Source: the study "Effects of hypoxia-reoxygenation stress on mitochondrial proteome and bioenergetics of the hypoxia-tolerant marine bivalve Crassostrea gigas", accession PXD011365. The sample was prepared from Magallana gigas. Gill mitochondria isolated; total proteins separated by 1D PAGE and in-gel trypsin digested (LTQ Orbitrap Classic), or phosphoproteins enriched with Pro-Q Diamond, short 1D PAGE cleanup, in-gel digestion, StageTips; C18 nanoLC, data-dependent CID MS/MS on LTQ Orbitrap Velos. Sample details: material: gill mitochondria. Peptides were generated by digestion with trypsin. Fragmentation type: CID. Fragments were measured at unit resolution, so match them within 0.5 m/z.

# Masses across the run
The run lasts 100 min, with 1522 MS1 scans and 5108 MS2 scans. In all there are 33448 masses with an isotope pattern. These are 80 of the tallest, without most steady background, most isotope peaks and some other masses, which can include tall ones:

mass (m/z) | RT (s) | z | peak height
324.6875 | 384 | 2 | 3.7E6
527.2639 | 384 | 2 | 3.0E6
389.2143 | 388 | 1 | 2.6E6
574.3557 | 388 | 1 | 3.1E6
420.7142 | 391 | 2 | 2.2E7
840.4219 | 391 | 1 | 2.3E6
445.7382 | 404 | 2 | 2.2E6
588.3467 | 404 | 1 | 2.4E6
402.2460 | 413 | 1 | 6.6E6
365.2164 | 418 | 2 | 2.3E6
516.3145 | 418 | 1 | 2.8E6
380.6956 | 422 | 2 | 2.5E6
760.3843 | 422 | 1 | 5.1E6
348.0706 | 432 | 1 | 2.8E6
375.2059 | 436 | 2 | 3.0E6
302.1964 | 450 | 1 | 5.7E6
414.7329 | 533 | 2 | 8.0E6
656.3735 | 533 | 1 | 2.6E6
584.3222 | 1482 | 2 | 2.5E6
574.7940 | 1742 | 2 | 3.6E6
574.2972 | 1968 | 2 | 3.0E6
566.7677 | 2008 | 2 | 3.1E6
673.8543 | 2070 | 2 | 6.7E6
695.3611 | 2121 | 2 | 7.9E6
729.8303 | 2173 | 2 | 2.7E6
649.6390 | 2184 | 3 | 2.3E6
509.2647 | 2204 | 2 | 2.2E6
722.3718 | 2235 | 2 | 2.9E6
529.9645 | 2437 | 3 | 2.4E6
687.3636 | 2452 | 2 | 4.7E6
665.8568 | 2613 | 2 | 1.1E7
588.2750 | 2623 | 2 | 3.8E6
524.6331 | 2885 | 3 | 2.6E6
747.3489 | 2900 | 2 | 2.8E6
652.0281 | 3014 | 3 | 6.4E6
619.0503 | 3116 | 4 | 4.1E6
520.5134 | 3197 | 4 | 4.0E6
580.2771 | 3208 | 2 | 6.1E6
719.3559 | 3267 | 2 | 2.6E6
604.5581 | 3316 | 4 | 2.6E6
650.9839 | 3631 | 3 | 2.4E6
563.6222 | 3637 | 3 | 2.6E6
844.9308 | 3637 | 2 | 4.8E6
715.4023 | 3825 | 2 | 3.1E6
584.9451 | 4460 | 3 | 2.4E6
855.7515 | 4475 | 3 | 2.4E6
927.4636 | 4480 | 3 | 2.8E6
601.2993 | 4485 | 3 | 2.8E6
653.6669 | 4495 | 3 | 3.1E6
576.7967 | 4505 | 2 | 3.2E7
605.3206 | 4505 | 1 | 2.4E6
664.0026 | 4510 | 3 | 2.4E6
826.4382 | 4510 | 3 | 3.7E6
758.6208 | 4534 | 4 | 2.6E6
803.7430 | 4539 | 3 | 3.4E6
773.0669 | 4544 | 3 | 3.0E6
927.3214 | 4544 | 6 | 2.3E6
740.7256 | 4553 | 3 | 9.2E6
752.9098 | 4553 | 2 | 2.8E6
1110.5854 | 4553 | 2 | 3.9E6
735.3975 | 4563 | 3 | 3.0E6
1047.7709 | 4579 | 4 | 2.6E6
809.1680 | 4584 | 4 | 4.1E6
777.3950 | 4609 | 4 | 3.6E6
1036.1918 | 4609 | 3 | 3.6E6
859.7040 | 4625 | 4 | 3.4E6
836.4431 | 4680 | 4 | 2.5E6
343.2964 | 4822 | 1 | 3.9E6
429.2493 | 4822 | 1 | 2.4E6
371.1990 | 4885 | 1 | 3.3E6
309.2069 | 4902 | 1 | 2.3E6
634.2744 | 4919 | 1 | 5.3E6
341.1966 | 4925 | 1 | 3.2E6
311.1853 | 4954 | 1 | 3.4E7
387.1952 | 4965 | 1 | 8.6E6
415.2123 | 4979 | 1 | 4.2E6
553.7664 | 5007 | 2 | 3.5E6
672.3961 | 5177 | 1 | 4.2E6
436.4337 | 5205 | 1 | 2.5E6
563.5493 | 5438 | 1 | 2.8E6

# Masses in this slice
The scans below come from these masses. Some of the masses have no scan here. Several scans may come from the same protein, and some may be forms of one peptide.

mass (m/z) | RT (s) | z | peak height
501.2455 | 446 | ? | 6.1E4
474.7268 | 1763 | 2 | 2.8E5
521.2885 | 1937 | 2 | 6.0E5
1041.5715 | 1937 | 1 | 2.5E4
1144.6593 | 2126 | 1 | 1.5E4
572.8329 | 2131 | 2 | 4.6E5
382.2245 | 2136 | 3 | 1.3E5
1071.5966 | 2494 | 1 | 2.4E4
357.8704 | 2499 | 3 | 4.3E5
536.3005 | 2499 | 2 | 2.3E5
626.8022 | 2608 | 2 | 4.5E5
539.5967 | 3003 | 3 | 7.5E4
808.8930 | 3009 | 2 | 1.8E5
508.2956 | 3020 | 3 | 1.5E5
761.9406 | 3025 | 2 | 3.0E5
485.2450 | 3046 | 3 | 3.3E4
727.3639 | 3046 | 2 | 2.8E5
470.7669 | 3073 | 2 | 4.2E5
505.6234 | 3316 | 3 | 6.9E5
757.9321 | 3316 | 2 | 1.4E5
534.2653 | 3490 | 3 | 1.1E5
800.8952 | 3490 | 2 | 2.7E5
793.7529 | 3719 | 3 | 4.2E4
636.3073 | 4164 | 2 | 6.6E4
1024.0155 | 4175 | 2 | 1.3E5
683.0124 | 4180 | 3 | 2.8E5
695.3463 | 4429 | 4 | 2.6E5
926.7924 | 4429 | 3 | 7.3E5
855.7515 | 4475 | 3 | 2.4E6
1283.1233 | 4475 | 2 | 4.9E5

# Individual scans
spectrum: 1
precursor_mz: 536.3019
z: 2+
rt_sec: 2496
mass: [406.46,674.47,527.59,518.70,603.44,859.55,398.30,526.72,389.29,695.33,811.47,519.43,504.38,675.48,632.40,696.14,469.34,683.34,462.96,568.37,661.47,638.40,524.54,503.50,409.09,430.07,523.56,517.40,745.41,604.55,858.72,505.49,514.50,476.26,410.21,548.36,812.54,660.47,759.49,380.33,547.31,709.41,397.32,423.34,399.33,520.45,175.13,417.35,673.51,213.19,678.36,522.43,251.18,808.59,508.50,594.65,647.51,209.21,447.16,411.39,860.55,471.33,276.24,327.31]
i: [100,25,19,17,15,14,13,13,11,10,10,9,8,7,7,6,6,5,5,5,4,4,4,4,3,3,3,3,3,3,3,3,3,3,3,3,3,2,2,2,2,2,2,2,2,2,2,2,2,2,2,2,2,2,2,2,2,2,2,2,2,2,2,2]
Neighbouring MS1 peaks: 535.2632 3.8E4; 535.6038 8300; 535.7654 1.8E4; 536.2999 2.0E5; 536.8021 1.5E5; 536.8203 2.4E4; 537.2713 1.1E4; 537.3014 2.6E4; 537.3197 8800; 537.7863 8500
Assigned peaks: 175.13 = y1, 276.24 = y2, 389.29 = y3, 504.38 = y4, 603.44 = y5, 674.47 = y6, 811.47 = y7, 406.46 = y7++, 398.30 = b3, 469.34 = b4, 568.37 = b5, 683.34 = b6, 380.33 = b3-H2O, 527.59 = parent-H2O++, 399.33 = b3 isotope, 505.49 = y4 isotope, 604.55 = y5 isotope, 675.48 = y6 isotope, 812.54 = y7 isotope
Best candidate: FLHAVDLTR (99%)
From: Protocadherin Fat 4 (CGI_10011029, K1QB61, Magallana gigas)

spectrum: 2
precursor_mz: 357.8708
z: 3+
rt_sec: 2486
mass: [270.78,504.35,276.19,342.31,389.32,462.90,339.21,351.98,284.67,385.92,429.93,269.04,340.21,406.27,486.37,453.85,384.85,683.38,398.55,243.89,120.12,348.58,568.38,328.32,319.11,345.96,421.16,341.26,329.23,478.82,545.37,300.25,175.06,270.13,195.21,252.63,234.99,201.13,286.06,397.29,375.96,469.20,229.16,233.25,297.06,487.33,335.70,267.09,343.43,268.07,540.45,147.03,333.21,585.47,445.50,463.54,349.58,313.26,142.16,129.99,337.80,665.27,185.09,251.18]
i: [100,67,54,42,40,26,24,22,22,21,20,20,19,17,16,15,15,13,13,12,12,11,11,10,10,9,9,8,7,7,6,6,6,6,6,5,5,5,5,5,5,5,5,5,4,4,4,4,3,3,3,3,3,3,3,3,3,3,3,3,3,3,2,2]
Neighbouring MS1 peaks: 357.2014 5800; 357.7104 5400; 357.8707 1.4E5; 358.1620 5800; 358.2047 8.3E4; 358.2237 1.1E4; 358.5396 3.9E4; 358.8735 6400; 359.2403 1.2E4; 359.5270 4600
Same neutral mass as scan 1, at another charge and at about the same time. Recurring here: that scan's b5, b6, y2, y3, y4 and y7++.
Assigned peaks: 276.19 = y2, 389.32 = y3, 504.35 = y4, 337.80 = y6++, 406.27 = y7++, 462.90 = y8++, 568.38 = b5, 284.67 = b5++, 683.38 = b6, 342.31 = b6++, 243.89 = y4-H2O++, 453.85 = y8-H2O++, 233.25 = a2, 351.98 = parent-H2O+++, 120.12 = imm(F)
Best candidate: FLHAVDLTR (99%)
From: Protocadherin Fat 4 (CGI_10011029, K1QB61, Magallana gigas)

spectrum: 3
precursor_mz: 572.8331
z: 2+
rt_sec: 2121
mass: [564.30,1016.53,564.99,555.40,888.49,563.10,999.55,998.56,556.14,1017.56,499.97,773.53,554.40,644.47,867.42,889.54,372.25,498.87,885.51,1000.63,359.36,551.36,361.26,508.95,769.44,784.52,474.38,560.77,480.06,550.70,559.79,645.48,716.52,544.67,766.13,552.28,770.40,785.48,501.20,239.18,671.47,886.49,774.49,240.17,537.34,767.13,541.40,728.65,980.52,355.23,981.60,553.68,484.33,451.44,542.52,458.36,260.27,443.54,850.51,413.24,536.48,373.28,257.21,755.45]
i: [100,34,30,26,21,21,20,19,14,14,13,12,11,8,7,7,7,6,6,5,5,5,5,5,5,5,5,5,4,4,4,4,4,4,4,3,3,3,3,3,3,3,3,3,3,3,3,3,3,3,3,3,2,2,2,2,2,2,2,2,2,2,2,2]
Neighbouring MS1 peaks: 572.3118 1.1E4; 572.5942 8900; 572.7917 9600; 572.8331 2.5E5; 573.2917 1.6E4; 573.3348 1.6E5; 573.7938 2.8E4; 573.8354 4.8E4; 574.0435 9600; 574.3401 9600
Assigned peaks: 260.27 = y2, 361.26 = y3, 474.38 = y4, 644.47 = y6, 773.53 = y7, 888.49 = y8, 1016.53 = y9, 257.21 = b2, 372.25 = b3, 671.47 = b6, 784.52 = b7, 885.51 = b8, 998.56 = b9, 755.45 = y7-H2O, 999.55 = y9-NH3, 239.18 = b2-H2O, 355.23 = b3-NH3, 867.42 = b8-H2O, 980.52 = b9-H2O, 499.97 = b9++ or y9-H2O++, 373.28 = b3 isotope, 645.48 = y6 isotope, 774.49 = y7 isotope, 886.49 = b8 isotope, 889.54 = y8 isotope, 1000.63 = y9-NH3 isotope, 1017.56 = y9 isotope
Best candidate: KQDEGLLTIK (99%)
From: Protocadherin Fat 4 (CGI_10011029, K1QB61, Magallana gigas)

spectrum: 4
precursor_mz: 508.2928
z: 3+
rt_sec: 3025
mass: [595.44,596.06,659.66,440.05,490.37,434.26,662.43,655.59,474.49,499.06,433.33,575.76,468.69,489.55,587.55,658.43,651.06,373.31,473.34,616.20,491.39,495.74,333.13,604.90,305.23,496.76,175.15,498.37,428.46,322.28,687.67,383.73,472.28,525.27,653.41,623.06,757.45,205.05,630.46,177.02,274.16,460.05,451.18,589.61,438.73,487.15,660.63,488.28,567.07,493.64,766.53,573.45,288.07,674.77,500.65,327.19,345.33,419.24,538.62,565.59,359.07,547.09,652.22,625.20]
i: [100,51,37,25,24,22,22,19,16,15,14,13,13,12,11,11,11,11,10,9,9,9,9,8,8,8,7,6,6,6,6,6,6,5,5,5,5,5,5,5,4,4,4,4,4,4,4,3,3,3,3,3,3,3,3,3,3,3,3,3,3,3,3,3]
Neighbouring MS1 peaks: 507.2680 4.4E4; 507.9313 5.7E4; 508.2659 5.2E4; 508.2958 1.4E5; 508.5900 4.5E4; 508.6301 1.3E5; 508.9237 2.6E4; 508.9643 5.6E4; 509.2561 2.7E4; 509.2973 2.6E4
Assigned peaks: 175.15 = y1, 274.16 = y2, 373.31 = y3, 474.49 = y4, 587.55 = y5, 658.43 = y6, 757.45 = y7, 662.43 = y12++, 653.41 = b6, 766.53 = b7, 433.33 = b8++, 468.69 = b9++, 575.76 = b11++
Best candidate: QANNPQLVAITVVR (90%)
From: Protocadherin Fat 4 (CGI_10011029, K1QB61, Magallana gigas)

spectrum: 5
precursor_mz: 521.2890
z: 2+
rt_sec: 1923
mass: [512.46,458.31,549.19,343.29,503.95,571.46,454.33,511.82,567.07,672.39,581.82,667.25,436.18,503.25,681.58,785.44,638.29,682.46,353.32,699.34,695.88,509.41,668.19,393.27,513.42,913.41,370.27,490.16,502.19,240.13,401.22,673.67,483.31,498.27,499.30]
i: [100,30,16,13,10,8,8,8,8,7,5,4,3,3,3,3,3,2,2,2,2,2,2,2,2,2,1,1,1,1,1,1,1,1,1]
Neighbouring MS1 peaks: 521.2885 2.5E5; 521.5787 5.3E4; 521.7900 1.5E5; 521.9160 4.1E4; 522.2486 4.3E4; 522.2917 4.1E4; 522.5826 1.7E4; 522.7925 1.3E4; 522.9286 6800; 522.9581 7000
Assigned peaks: 343.29 = y3, 458.31 = y4, 571.46 = y5, 672.39 = y6, 785.44 = y7, 353.32 = b3-NH3, 454.33 = b4-NH3, 512.46 = parent-H2O++
Best candidate: QQLTIDPAR (99%)
From: Protocadherin Fat 4 (CGI_10011029, K1QB61, Magallana gigas)

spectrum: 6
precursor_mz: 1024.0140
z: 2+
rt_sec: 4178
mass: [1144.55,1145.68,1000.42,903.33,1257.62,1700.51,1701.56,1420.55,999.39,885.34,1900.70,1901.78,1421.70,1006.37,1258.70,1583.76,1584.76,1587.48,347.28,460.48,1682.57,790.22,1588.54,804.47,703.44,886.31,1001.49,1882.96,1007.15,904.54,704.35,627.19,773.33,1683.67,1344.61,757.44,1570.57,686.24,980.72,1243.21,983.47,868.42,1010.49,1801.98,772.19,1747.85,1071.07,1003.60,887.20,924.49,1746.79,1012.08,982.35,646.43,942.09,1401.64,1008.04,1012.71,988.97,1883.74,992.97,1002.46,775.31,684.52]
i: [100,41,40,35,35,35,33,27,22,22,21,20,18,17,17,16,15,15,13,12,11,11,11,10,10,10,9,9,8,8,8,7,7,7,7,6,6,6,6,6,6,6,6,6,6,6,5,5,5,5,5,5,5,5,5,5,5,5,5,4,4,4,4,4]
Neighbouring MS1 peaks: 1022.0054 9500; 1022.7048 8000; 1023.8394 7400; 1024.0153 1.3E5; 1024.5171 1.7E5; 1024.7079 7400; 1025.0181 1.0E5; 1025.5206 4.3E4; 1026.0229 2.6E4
Assigned peaks: 347.28 = y3, 460.48 = y4, 646.43 = y5, 703.44 = y6, 804.47 = y7, 1144.55 = y10, 1257.62 = y11, 1420.55 = y12, 1583.76 = y13, 1746.79 = y14, 924.49 = y15++, 627.19 = b5, 790.22 = b6, 903.33 = b7, 1344.61 = b11, 1401.64 = b12, 1587.48 = b13, 1700.51 = b14, 1801.98 = b15, 1900.70 = b16, 686.24 = y6-NH3, 772.19 = b6-H2O, 773.33 = b6-NH3, 885.34 = b7-H2O, 999.39 = b8-H2O, 1000.42 = b8-NH3, 1570.57 = b13-NH3, 1682.57 = b14-H2O, 1882.96 = b16-H2O, 1001.49 = b8-NH3 isotope, 1145.68 = y10 isotope, 1258.70 = y11 isotope, 1421.70 = y12 isotope, 1584.76 = y13 isotope, 1588.54 = b13 isotope, 1701.56 = b14 isotope, 1747.85 = y14 isotope, 1901.78 = b16 isotope
Best candidate: AQTYYYINPETGWITVK (99%)
From: Protocadherin Fat 4 (CGI_10011029, K1QB61, Magallana gigas)

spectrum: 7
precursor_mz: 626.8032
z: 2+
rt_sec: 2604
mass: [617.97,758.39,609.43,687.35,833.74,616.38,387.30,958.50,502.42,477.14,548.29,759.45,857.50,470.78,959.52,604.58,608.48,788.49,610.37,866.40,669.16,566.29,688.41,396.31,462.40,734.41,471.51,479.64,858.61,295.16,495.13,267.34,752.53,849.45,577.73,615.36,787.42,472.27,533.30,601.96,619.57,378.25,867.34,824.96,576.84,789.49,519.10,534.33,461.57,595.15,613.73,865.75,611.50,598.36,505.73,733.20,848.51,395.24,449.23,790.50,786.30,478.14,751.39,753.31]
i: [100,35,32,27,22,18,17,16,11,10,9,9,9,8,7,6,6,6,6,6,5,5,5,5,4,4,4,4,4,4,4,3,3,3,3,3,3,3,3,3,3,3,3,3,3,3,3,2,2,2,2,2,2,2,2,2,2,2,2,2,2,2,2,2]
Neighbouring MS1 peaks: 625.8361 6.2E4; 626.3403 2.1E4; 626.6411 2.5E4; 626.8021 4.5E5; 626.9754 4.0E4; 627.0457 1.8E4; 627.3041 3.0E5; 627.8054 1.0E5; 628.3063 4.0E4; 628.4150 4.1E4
Assigned peaks: 387.30 = y3, 502.42 = y4, 616.38 = y5, 687.35 = y6, 758.39 = y7, 857.50 = y8, 958.50 = y9, 295.16 = b2, 396.31 = b3, 566.29 = b5, 751.39 = b7, 866.40 = b8, 598.36 = y5-H2O, 470.78 = y9-H2O++, 378.25 = b3-H2O, 548.29 = b5-H2O, 734.41 = b7-NH3, 848.51 = b8-H2O, 849.45 = b8-NH3, 609.43 = a6, 617.97 = parent-H2O++, 688.41 = y6 isotope, 759.45 = y7 isotope, 858.61 = y8 isotope, 867.34 = b8 isotope, 959.52 = y9 isotope
Best candidate: FFTVAANDPDR (99%)
From: Protocadherin Fat 4 (CGI_10011029, K1QB61, Magallana gigas)

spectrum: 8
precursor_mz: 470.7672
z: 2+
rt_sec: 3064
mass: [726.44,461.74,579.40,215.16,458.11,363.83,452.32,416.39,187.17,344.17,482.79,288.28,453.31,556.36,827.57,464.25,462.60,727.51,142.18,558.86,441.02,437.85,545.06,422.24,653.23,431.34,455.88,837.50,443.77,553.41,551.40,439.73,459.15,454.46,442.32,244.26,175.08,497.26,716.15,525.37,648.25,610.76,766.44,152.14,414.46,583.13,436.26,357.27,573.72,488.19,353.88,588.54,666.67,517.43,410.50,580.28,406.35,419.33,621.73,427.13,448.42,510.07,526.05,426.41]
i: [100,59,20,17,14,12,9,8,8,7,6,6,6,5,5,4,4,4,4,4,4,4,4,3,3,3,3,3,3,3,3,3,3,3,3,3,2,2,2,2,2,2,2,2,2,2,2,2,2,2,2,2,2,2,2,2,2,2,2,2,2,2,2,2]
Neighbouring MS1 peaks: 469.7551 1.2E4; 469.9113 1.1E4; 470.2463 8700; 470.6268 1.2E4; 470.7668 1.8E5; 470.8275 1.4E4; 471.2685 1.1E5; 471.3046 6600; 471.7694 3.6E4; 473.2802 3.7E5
Assigned peaks: 288.28 = y2, 416.39 = y3, 579.40 = y4, 726.44 = y5, 363.83 = y5++, 827.57 = y6, 215.16 = b2, 525.37 = b4, 766.44 = b6, 344.17 = b3-H2O, 187.17 = a2, 461.74 = parent-H2O++, 580.28 = y4 isotope, 727.51 = y5 isotope
Best candidate: LTFYQLR (99%)
From: Protocadherin Fat 4 (CGI_10011029, K1QB61, Magallana gigas)

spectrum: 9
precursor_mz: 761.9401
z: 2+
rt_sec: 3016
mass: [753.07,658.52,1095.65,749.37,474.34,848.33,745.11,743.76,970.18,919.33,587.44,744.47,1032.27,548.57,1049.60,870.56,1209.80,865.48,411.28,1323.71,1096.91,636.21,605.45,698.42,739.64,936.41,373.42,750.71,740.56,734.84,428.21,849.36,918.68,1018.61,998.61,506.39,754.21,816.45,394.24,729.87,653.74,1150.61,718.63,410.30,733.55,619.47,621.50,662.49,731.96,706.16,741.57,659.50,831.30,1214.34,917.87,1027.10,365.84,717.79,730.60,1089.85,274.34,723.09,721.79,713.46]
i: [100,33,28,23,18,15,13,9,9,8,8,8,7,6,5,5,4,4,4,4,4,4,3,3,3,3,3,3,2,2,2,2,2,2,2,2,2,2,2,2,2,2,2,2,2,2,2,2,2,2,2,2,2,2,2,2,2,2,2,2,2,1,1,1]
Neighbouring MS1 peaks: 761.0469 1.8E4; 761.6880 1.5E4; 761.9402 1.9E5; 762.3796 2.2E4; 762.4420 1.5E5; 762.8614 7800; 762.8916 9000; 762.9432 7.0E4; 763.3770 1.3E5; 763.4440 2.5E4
The same neutral mass as scan 4, in a different charge state and at about the same time. Recurring here: that scan's y3, y4, y5 and y6.
Assigned peaks: 373.42 = y3, 474.34 = y4, 587.44 = y5, 658.52 = y6, 870.56 = y8, 998.61 = y9, 1095.65 = y10, 548.57 = y10++, 1209.80 = y11, 605.45 = y11++, 1323.71 = y12, 428.21 = b4, 865.48 = b8, 936.41 = b9, 1049.60 = b10, 1150.61 = b11, 739.64 = y7-H2O, 411.28 = b4-NH3, 636.21 = b6-NH3, 749.37 = b7-NH3, 848.33 = b8-NH3, 753.07 = parent-H2O++, 659.50 = y6 isotope, 849.36 = b8-NH3 isotope
Best candidate: QANNPQLVAITVVR (99%)
From: Protocadherin Fat 4 (CGI_10011029, K1QB61, Magallana gigas)

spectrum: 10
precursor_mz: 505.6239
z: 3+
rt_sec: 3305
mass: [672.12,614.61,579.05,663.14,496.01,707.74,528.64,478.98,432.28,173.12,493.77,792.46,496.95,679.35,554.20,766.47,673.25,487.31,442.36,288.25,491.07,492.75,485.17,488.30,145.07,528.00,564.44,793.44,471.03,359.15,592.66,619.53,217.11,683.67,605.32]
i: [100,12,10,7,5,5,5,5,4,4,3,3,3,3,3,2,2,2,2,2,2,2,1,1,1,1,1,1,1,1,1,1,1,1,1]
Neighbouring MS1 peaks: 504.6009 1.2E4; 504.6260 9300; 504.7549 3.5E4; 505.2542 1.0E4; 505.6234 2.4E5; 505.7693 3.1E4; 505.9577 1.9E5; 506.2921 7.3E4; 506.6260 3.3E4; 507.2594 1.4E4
Assigned peaks: 478.98 = y8++, 528.64 = y9++, 579.05 = y10++, 614.61 = y11++, 672.12 = y12++, 707.74 = y13++, 173.12 = b2, 432.28 = a5
Best candidate: TADATVIVNVIKDR (99%)
From: Protocadherin Fat 4 (CGI_10011029, K1QB61, Magallana gigas)

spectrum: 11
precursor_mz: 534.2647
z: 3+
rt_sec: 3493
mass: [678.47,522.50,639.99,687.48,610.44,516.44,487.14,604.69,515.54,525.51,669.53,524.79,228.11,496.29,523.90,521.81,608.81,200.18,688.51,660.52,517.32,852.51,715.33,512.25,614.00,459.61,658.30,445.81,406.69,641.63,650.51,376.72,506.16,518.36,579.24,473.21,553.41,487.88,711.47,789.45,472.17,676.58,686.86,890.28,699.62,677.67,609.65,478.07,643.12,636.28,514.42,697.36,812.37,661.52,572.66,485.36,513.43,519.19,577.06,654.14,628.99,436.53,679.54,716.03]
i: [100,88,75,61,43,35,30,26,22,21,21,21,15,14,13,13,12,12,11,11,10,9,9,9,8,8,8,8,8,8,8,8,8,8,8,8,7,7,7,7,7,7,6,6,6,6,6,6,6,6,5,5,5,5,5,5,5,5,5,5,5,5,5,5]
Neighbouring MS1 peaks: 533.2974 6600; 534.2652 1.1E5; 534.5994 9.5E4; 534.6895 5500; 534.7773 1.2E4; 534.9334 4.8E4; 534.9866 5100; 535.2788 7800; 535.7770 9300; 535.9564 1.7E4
Assigned peaks: 553.41 = y4, 610.44 = y5, 711.47 = y6, 812.37 = y7, 406.69 = y7++, 472.17 = y8++, 521.81 = y9++, 614.00 = y11++, 687.48 = y12++, 228.11 = b2, 658.30 = b6, 789.45 = b7, 445.81 = b8++, 496.29 = b9++, 524.79 = b10++, 678.47 = y12-H2O++, 200.18 = a2
Best candidate: NLFSPVMTTGQYSR (99%)
From: Protocadherin Fat 4 (CGI_10011029, K1QB61, Magallana gigas)

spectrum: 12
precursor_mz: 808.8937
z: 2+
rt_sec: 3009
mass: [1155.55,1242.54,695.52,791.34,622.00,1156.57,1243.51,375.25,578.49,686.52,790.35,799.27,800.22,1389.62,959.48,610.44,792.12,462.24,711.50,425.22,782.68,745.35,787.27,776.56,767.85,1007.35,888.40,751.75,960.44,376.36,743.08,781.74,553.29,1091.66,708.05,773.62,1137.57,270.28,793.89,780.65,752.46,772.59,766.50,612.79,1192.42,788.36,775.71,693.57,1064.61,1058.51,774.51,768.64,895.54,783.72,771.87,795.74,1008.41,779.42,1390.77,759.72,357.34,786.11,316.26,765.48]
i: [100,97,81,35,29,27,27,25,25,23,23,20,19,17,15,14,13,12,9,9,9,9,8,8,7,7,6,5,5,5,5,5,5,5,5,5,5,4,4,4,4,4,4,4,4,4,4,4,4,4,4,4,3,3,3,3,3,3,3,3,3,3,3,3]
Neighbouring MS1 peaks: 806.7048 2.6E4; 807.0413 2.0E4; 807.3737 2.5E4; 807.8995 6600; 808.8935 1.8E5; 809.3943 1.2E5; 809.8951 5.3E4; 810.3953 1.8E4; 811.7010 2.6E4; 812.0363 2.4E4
Compared with scan 11, the neutral mass is about 16.00 Da heavier. The peaks in common include that scan's y4, y5 and y6. Shifted by that mass, divided by the ion's charge: that scan's y11++ to 622.00, y12++ to 695.52.
Assigned peaks: 425.22 = y3, 553.29 = y4, 610.44 = y5, 711.50 = y6, 959.48 = y8, 1058.51 = y9, 1155.55 = y10, 578.49 = y10++, 1242.54 = y11, 622.00 = y11++, 1389.62 = y12, 695.52 = y12++, 375.25 = b3, 462.24 = b4, 1007.35 = b9, 1064.61 = b10, 1137.57 = y10-H2O, 686.52 = y12-H2O++, 357.34 = b3-H2O, 787.27 = b7-H2O, 888.40 = b8-H2O, 376.36 = b3 isotope, 960.44 = y8 isotope, 1008.41 = b9 isotope, 1156.57 = y10 isotope, 1243.51 = y11 isotope, 1390.77 = y12 isotope
Best candidate: NLFSPVM[Oxidation]TTGQYSR (99%)
From: Protocadherin Fat 4 (CGI_10011029, K1QB61, Magallana gigas)

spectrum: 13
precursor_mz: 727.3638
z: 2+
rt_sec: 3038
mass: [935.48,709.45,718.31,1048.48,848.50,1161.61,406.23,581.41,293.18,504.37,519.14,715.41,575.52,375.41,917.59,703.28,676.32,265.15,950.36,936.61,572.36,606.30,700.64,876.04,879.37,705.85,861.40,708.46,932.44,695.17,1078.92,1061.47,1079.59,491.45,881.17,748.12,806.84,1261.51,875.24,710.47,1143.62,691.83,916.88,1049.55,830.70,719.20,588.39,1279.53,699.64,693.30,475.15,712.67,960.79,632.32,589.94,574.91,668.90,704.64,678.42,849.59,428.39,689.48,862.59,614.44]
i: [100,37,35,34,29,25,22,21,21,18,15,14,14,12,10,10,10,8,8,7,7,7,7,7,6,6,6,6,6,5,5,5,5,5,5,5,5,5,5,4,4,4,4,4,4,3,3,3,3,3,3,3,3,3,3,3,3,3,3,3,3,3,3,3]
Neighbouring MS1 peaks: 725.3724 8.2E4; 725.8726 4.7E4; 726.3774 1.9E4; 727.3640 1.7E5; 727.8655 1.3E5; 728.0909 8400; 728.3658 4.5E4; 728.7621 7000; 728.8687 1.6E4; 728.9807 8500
Assigned peaks: 375.41 = y3, 504.37 = y4, 575.52 = y5, 676.32 = y6, 848.50 = y8, 935.48 = y9, 1048.48 = y10, 1161.61 = y11, 581.41 = y11++, 293.18 = b2, 406.23 = b3, 519.14 = b4, 606.30 = b5, 879.37 = b8, 950.36 = b9, 1079.59 = b10, 1279.53 = b12, 715.41 = y7-H2O, 917.59 = y9-H2O, 1143.62 = y11-H2O, 588.39 = b5-H2O, 703.28 = b6-H2O, 861.40 = b8-H2O, 932.44 = b9-H2O, 1061.47 = b10-H2O, 1261.51 = b12-H2O, 265.15 = a2, 718.31 = parent-H2O++, 849.59 = y8 isotope, 862.59 = b8-H2O isotope, 936.61 = y9 isotope, 1049.55 = y10 isotope
Best candidate: YELLSDGTAESIR (99%)
From: Protocadherin Fat 4 (CGI_10011029, K1QB61, Magallana gigas)

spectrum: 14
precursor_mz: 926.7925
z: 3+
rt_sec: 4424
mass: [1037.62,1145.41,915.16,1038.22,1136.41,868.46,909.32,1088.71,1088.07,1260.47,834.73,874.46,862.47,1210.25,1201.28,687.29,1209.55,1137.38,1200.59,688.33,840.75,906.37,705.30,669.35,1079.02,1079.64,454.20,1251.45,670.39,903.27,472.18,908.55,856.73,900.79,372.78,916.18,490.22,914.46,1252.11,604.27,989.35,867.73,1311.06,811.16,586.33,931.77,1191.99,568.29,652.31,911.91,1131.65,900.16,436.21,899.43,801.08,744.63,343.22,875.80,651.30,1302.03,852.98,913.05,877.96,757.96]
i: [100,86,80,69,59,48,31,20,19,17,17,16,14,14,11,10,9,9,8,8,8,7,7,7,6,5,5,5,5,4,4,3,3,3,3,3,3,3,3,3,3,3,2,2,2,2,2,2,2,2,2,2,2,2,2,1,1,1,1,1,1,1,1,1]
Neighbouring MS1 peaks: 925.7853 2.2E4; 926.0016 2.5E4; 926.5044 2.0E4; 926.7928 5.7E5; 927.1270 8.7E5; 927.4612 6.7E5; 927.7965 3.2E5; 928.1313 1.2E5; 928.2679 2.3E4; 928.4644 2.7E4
Assigned peaks: 372.78 = y6++, 811.16 = y14++, 867.73 = y15++, 903.27 = y16++, 931.77 = y17++, 989.35 = y18++, 1037.62 = y19++, 1088.07 = y20++, 1145.41 = y21++, 1209.55 = y22++, 1260.47 = y23++, 874.46 = y24+++, 490.22 = b5, 604.27 = b6, 705.30 = b7, 868.46 = b17++, 1079.02 = y20-H2O++, 1200.59 = y22-H2O++, 472.18 = b5-H2O, 586.33 = b6-H2O, 687.29 = b7-H2O
Best candidate: SATTENTPDGAIIFSTEAIDQDLRGR (99%)
From: Protocadherin Fat 4 (CGI_10011029, K1QB61, Magallana gigas)

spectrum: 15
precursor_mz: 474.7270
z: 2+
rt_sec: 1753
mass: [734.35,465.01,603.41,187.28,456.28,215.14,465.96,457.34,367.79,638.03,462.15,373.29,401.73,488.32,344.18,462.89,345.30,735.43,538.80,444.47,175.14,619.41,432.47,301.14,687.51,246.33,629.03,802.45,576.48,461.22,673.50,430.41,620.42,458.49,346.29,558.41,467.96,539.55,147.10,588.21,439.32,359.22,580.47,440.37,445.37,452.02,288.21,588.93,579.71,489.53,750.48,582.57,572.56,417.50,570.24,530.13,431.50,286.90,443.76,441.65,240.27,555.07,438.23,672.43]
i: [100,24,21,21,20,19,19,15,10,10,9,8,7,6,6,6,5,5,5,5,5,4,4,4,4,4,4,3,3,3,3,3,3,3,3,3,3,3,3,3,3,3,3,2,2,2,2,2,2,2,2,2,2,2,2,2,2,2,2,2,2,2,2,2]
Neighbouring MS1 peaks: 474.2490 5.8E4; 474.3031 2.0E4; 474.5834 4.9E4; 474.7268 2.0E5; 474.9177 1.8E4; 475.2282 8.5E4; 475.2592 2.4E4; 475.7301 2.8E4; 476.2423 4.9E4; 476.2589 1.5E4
Assigned peaks: 175.14 = y1, 373.29 = y3, 488.32 = y4, 603.41 = y5, 734.35 = y6, 367.79 = y6++, 215.14 = b2, 461.22 = b4, 187.28 = a2, 735.43 = y6 isotope
Best candidate: TLMDDPTR (99%)
From: Protocadherin Fat 4 (CGI_10011029, K1QB61, Magallana gigas)

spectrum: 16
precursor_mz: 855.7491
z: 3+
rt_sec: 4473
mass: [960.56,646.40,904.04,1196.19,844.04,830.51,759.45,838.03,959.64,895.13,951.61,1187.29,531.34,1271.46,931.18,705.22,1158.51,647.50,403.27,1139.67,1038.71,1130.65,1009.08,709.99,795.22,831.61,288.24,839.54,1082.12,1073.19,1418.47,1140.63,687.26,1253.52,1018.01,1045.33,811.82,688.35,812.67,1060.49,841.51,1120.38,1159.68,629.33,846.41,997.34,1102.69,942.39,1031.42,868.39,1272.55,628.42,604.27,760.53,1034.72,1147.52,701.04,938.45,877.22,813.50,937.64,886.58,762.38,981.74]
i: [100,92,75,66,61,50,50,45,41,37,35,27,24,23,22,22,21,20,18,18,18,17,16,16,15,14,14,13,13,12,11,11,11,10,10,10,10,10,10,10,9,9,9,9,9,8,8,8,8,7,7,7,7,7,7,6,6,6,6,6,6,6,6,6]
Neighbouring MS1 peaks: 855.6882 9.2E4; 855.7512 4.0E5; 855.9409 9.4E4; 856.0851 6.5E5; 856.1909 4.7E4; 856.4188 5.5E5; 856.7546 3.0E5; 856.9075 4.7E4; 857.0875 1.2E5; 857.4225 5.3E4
Compared with scan 14, this peptide measures about 213.13 Da lighter. Recurring here: that scan's b6, b7 and b17++. Moved by the same mass, divided by the ion's charge: that scan's y19++ to 931.18 (y17++ here), y20++ to 981.74 (y18++ here), y21++ to 1038.71 (y19++ here).
Assigned peaks: 288.24 = y2, 403.27 = y3, 531.34 = y4, 646.40 = y5, 759.45 = y6, 830.51 = y7, 959.64 = y8, 1060.49 = y9, 1147.52 = y10, 931.18 = y17++, 981.74 = y18++, 1038.71 = y19++, 604.27 = b6, 705.22 = b7, 1158.51 = b12, 709.99 = b14++, 868.39 = b17++, 904.04 = b18++, 960.56 = b19++, 1018.01 = b20++, 1082.12 = b21++, 1139.67 = b22++, 1196.19 = b23++, 628.42 = y5-H2O, 629.33 = y5-NH3, 687.26 = b7-H2O, 701.04 = b14-H2O++, 895.13 = b18-H2O++, 951.61 = b19-H2O++, 1009.08 = b20-H2O++, 1073.19 = b21-H2O++, 1187.29 = b23-H2O++, 1130.65 = b22-H2O++ or y10-NH3, 647.50 = y5 isotope, 760.53 = y6 isotope, 831.61 = y7 isotope, 1159.68 = b12 isotope
Best candidate: SATTENTPDGAIIFSTEAIDQDLR (99%)
From: Protocadherin Fat 4 (CGI_10011029, K1QB61, Magallana gigas)

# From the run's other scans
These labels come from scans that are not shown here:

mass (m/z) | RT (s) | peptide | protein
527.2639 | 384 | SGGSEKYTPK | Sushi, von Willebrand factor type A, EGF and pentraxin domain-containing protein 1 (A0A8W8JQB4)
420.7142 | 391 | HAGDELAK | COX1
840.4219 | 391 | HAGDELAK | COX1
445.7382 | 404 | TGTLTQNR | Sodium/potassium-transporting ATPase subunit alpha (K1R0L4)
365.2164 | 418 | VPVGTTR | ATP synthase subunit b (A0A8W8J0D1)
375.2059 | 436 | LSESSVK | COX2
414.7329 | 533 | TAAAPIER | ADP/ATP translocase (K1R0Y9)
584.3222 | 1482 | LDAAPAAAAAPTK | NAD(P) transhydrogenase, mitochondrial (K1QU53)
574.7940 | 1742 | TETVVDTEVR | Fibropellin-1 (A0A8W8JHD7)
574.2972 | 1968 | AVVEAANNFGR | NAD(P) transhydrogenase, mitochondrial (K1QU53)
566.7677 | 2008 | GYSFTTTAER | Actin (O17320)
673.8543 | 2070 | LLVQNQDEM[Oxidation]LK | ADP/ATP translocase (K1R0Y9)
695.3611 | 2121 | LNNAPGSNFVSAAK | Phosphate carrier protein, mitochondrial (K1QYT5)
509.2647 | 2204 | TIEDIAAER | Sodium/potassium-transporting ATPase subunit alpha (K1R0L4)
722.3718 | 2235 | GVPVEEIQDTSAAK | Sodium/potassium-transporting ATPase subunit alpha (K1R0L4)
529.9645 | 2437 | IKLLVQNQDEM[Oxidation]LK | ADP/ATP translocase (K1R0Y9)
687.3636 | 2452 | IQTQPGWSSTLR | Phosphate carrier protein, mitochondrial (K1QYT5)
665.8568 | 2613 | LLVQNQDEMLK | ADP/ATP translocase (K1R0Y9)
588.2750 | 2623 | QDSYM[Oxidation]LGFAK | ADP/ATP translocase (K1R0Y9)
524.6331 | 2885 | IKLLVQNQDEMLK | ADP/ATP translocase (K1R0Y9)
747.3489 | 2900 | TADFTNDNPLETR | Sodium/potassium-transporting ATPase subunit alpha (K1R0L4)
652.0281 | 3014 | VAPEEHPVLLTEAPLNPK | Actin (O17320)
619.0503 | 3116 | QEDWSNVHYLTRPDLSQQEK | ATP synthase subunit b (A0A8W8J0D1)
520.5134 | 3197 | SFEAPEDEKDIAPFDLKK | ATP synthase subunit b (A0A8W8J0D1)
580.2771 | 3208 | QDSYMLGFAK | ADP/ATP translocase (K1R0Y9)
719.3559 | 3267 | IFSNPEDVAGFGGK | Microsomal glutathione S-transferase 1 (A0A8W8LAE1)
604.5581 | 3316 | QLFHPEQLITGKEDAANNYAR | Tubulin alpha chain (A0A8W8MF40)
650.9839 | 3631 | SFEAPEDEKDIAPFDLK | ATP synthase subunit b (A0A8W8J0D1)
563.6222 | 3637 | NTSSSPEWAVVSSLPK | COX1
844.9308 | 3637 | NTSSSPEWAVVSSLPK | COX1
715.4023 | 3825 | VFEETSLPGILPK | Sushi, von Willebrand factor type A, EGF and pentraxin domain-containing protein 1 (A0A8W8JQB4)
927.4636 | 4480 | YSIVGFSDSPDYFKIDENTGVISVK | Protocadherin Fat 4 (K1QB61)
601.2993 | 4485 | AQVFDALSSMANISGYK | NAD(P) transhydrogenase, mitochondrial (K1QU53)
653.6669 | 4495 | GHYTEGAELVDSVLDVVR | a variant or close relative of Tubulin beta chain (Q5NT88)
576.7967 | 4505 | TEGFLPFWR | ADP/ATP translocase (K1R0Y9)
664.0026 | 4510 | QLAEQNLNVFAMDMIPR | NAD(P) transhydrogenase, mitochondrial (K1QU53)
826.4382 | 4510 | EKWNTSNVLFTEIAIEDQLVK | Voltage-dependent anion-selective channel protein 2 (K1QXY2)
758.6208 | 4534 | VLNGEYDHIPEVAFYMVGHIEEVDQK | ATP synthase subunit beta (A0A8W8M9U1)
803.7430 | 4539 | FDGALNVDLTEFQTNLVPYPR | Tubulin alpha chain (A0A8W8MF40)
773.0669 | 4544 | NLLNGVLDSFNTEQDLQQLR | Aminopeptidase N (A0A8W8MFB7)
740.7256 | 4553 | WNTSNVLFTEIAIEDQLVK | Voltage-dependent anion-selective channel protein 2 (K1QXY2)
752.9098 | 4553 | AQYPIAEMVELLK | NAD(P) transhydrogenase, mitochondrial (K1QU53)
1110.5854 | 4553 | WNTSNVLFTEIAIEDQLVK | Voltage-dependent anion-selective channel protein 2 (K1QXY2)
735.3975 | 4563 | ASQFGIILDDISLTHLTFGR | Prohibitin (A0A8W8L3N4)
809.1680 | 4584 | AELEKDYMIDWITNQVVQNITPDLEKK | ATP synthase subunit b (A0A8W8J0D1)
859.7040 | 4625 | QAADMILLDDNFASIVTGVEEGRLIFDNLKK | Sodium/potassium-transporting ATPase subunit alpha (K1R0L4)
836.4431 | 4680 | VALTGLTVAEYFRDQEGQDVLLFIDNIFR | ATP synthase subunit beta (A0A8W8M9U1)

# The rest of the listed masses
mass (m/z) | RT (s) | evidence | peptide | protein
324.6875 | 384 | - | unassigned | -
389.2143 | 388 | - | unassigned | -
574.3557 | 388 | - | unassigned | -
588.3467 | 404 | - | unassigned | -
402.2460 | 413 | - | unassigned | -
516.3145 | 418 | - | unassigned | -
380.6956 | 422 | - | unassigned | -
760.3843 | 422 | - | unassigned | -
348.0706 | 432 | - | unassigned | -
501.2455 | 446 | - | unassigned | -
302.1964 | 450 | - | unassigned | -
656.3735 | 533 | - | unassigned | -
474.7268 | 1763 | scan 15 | TLMDDPTR | Protocadherin Fat 4 (K1QB61)
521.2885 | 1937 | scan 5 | QQLTIDPAR | Protocadherin Fat 4 (K1QB61)
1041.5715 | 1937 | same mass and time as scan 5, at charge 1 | QQLTIDPAR | Protocadherin Fat 4 (K1QB61)
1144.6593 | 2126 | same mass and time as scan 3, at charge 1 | KQDEGLLTIK | Protocadherin Fat 4 (K1QB61)
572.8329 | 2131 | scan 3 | KQDEGLLTIK | Protocadherin Fat 4 (K1QB61)
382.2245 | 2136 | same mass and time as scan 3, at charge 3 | KQDEGLLTIK | Protocadherin Fat 4 (K1QB61)
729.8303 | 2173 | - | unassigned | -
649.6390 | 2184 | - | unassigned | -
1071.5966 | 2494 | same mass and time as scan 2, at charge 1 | FLHAVDLTR | Protocadherin Fat 4 (K1QB61)
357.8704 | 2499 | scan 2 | FLHAVDLTR | Protocadherin Fat 4 (K1QB61)
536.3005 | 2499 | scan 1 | FLHAVDLTR | Protocadherin Fat 4 (K1QB61)
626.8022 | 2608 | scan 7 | FFTVAANDPDR | Protocadherin Fat 4 (K1QB61)
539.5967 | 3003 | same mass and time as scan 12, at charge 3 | NLFSPVM[Oxidation]TTGQYSR | Protocadherin Fat 4 (K1QB61)
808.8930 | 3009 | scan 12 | NLFSPVM[Oxidation]TTGQYSR | Protocadherin Fat 4 (K1QB61)
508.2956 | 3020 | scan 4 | QANNPQLVAITVVR | Protocadherin Fat 4 (K1QB61)
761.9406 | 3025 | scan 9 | QANNPQLVAITVVR | Protocadherin Fat 4 (K1QB61)
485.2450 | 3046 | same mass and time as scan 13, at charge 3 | YELLSDGTAESIR | Protocadherin Fat 4 (K1QB61)
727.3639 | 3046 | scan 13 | YELLSDGTAESIR | Protocadherin Fat 4 (K1QB61)
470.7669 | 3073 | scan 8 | LTFYQLR | Protocadherin Fat 4 (K1QB61)
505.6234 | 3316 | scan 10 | TADATVIVNVIKDR | Protocadherin Fat 4 (K1QB61)
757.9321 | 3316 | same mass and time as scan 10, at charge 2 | TADATVIVNVIKDR | Protocadherin Fat 4 (K1QB61)
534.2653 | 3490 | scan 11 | NLFSPVMTTGQYSR | Protocadherin Fat 4 (K1QB61)
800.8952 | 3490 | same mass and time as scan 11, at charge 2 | NLFSPVMTTGQYSR | Protocadherin Fat 4 (K1QB61)
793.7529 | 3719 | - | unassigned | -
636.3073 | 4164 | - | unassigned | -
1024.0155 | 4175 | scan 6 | AQTYYYINPETGWITVK | Protocadherin Fat 4 (K1QB61)
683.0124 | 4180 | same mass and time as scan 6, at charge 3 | AQTYYYINPETGWITVK | Protocadherin Fat 4 (K1QB61)
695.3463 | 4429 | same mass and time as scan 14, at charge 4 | SATTENTPDGAIIFSTEAIDQDLRGR | Protocadherin Fat 4 (K1QB61)
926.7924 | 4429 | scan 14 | SATTENTPDGAIIFSTEAIDQDLRGR | Protocadherin Fat 4 (K1QB61)
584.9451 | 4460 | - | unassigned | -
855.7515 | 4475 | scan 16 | SATTENTPDGAIIFSTEAIDQDLR | Protocadherin Fat 4 (K1QB61)
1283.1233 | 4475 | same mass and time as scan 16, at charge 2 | SATTENTPDGAIIFSTEAIDQDLR | Protocadherin Fat 4 (K1QB61)
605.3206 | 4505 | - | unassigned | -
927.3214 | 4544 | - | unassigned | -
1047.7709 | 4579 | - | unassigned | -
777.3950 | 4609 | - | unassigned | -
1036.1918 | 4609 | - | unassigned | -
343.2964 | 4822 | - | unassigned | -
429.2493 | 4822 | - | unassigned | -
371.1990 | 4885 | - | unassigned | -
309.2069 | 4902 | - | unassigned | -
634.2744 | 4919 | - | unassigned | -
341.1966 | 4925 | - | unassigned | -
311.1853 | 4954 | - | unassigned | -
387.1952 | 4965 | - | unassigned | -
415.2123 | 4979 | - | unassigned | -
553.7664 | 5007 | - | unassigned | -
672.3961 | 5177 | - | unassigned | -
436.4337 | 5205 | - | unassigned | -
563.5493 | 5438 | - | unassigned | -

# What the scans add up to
- Scans 1, 2, 3, 4, 5, 6, 7, 8, 9, 10, 11, 12, 13, 14, 15 and 16: 13 peptides of Protocadherin Fat 4 (CGI_10011029, K1QB61, Magallana gigas). These scans cover residues 1910-1919, 1923-1936, 2022-2035, 2149-2157, 2304-2319, 2434-2447, 2459-2484, 2574-2590, 2823-2833, 2941-2953 and 2972-2979 of its 6554 residues.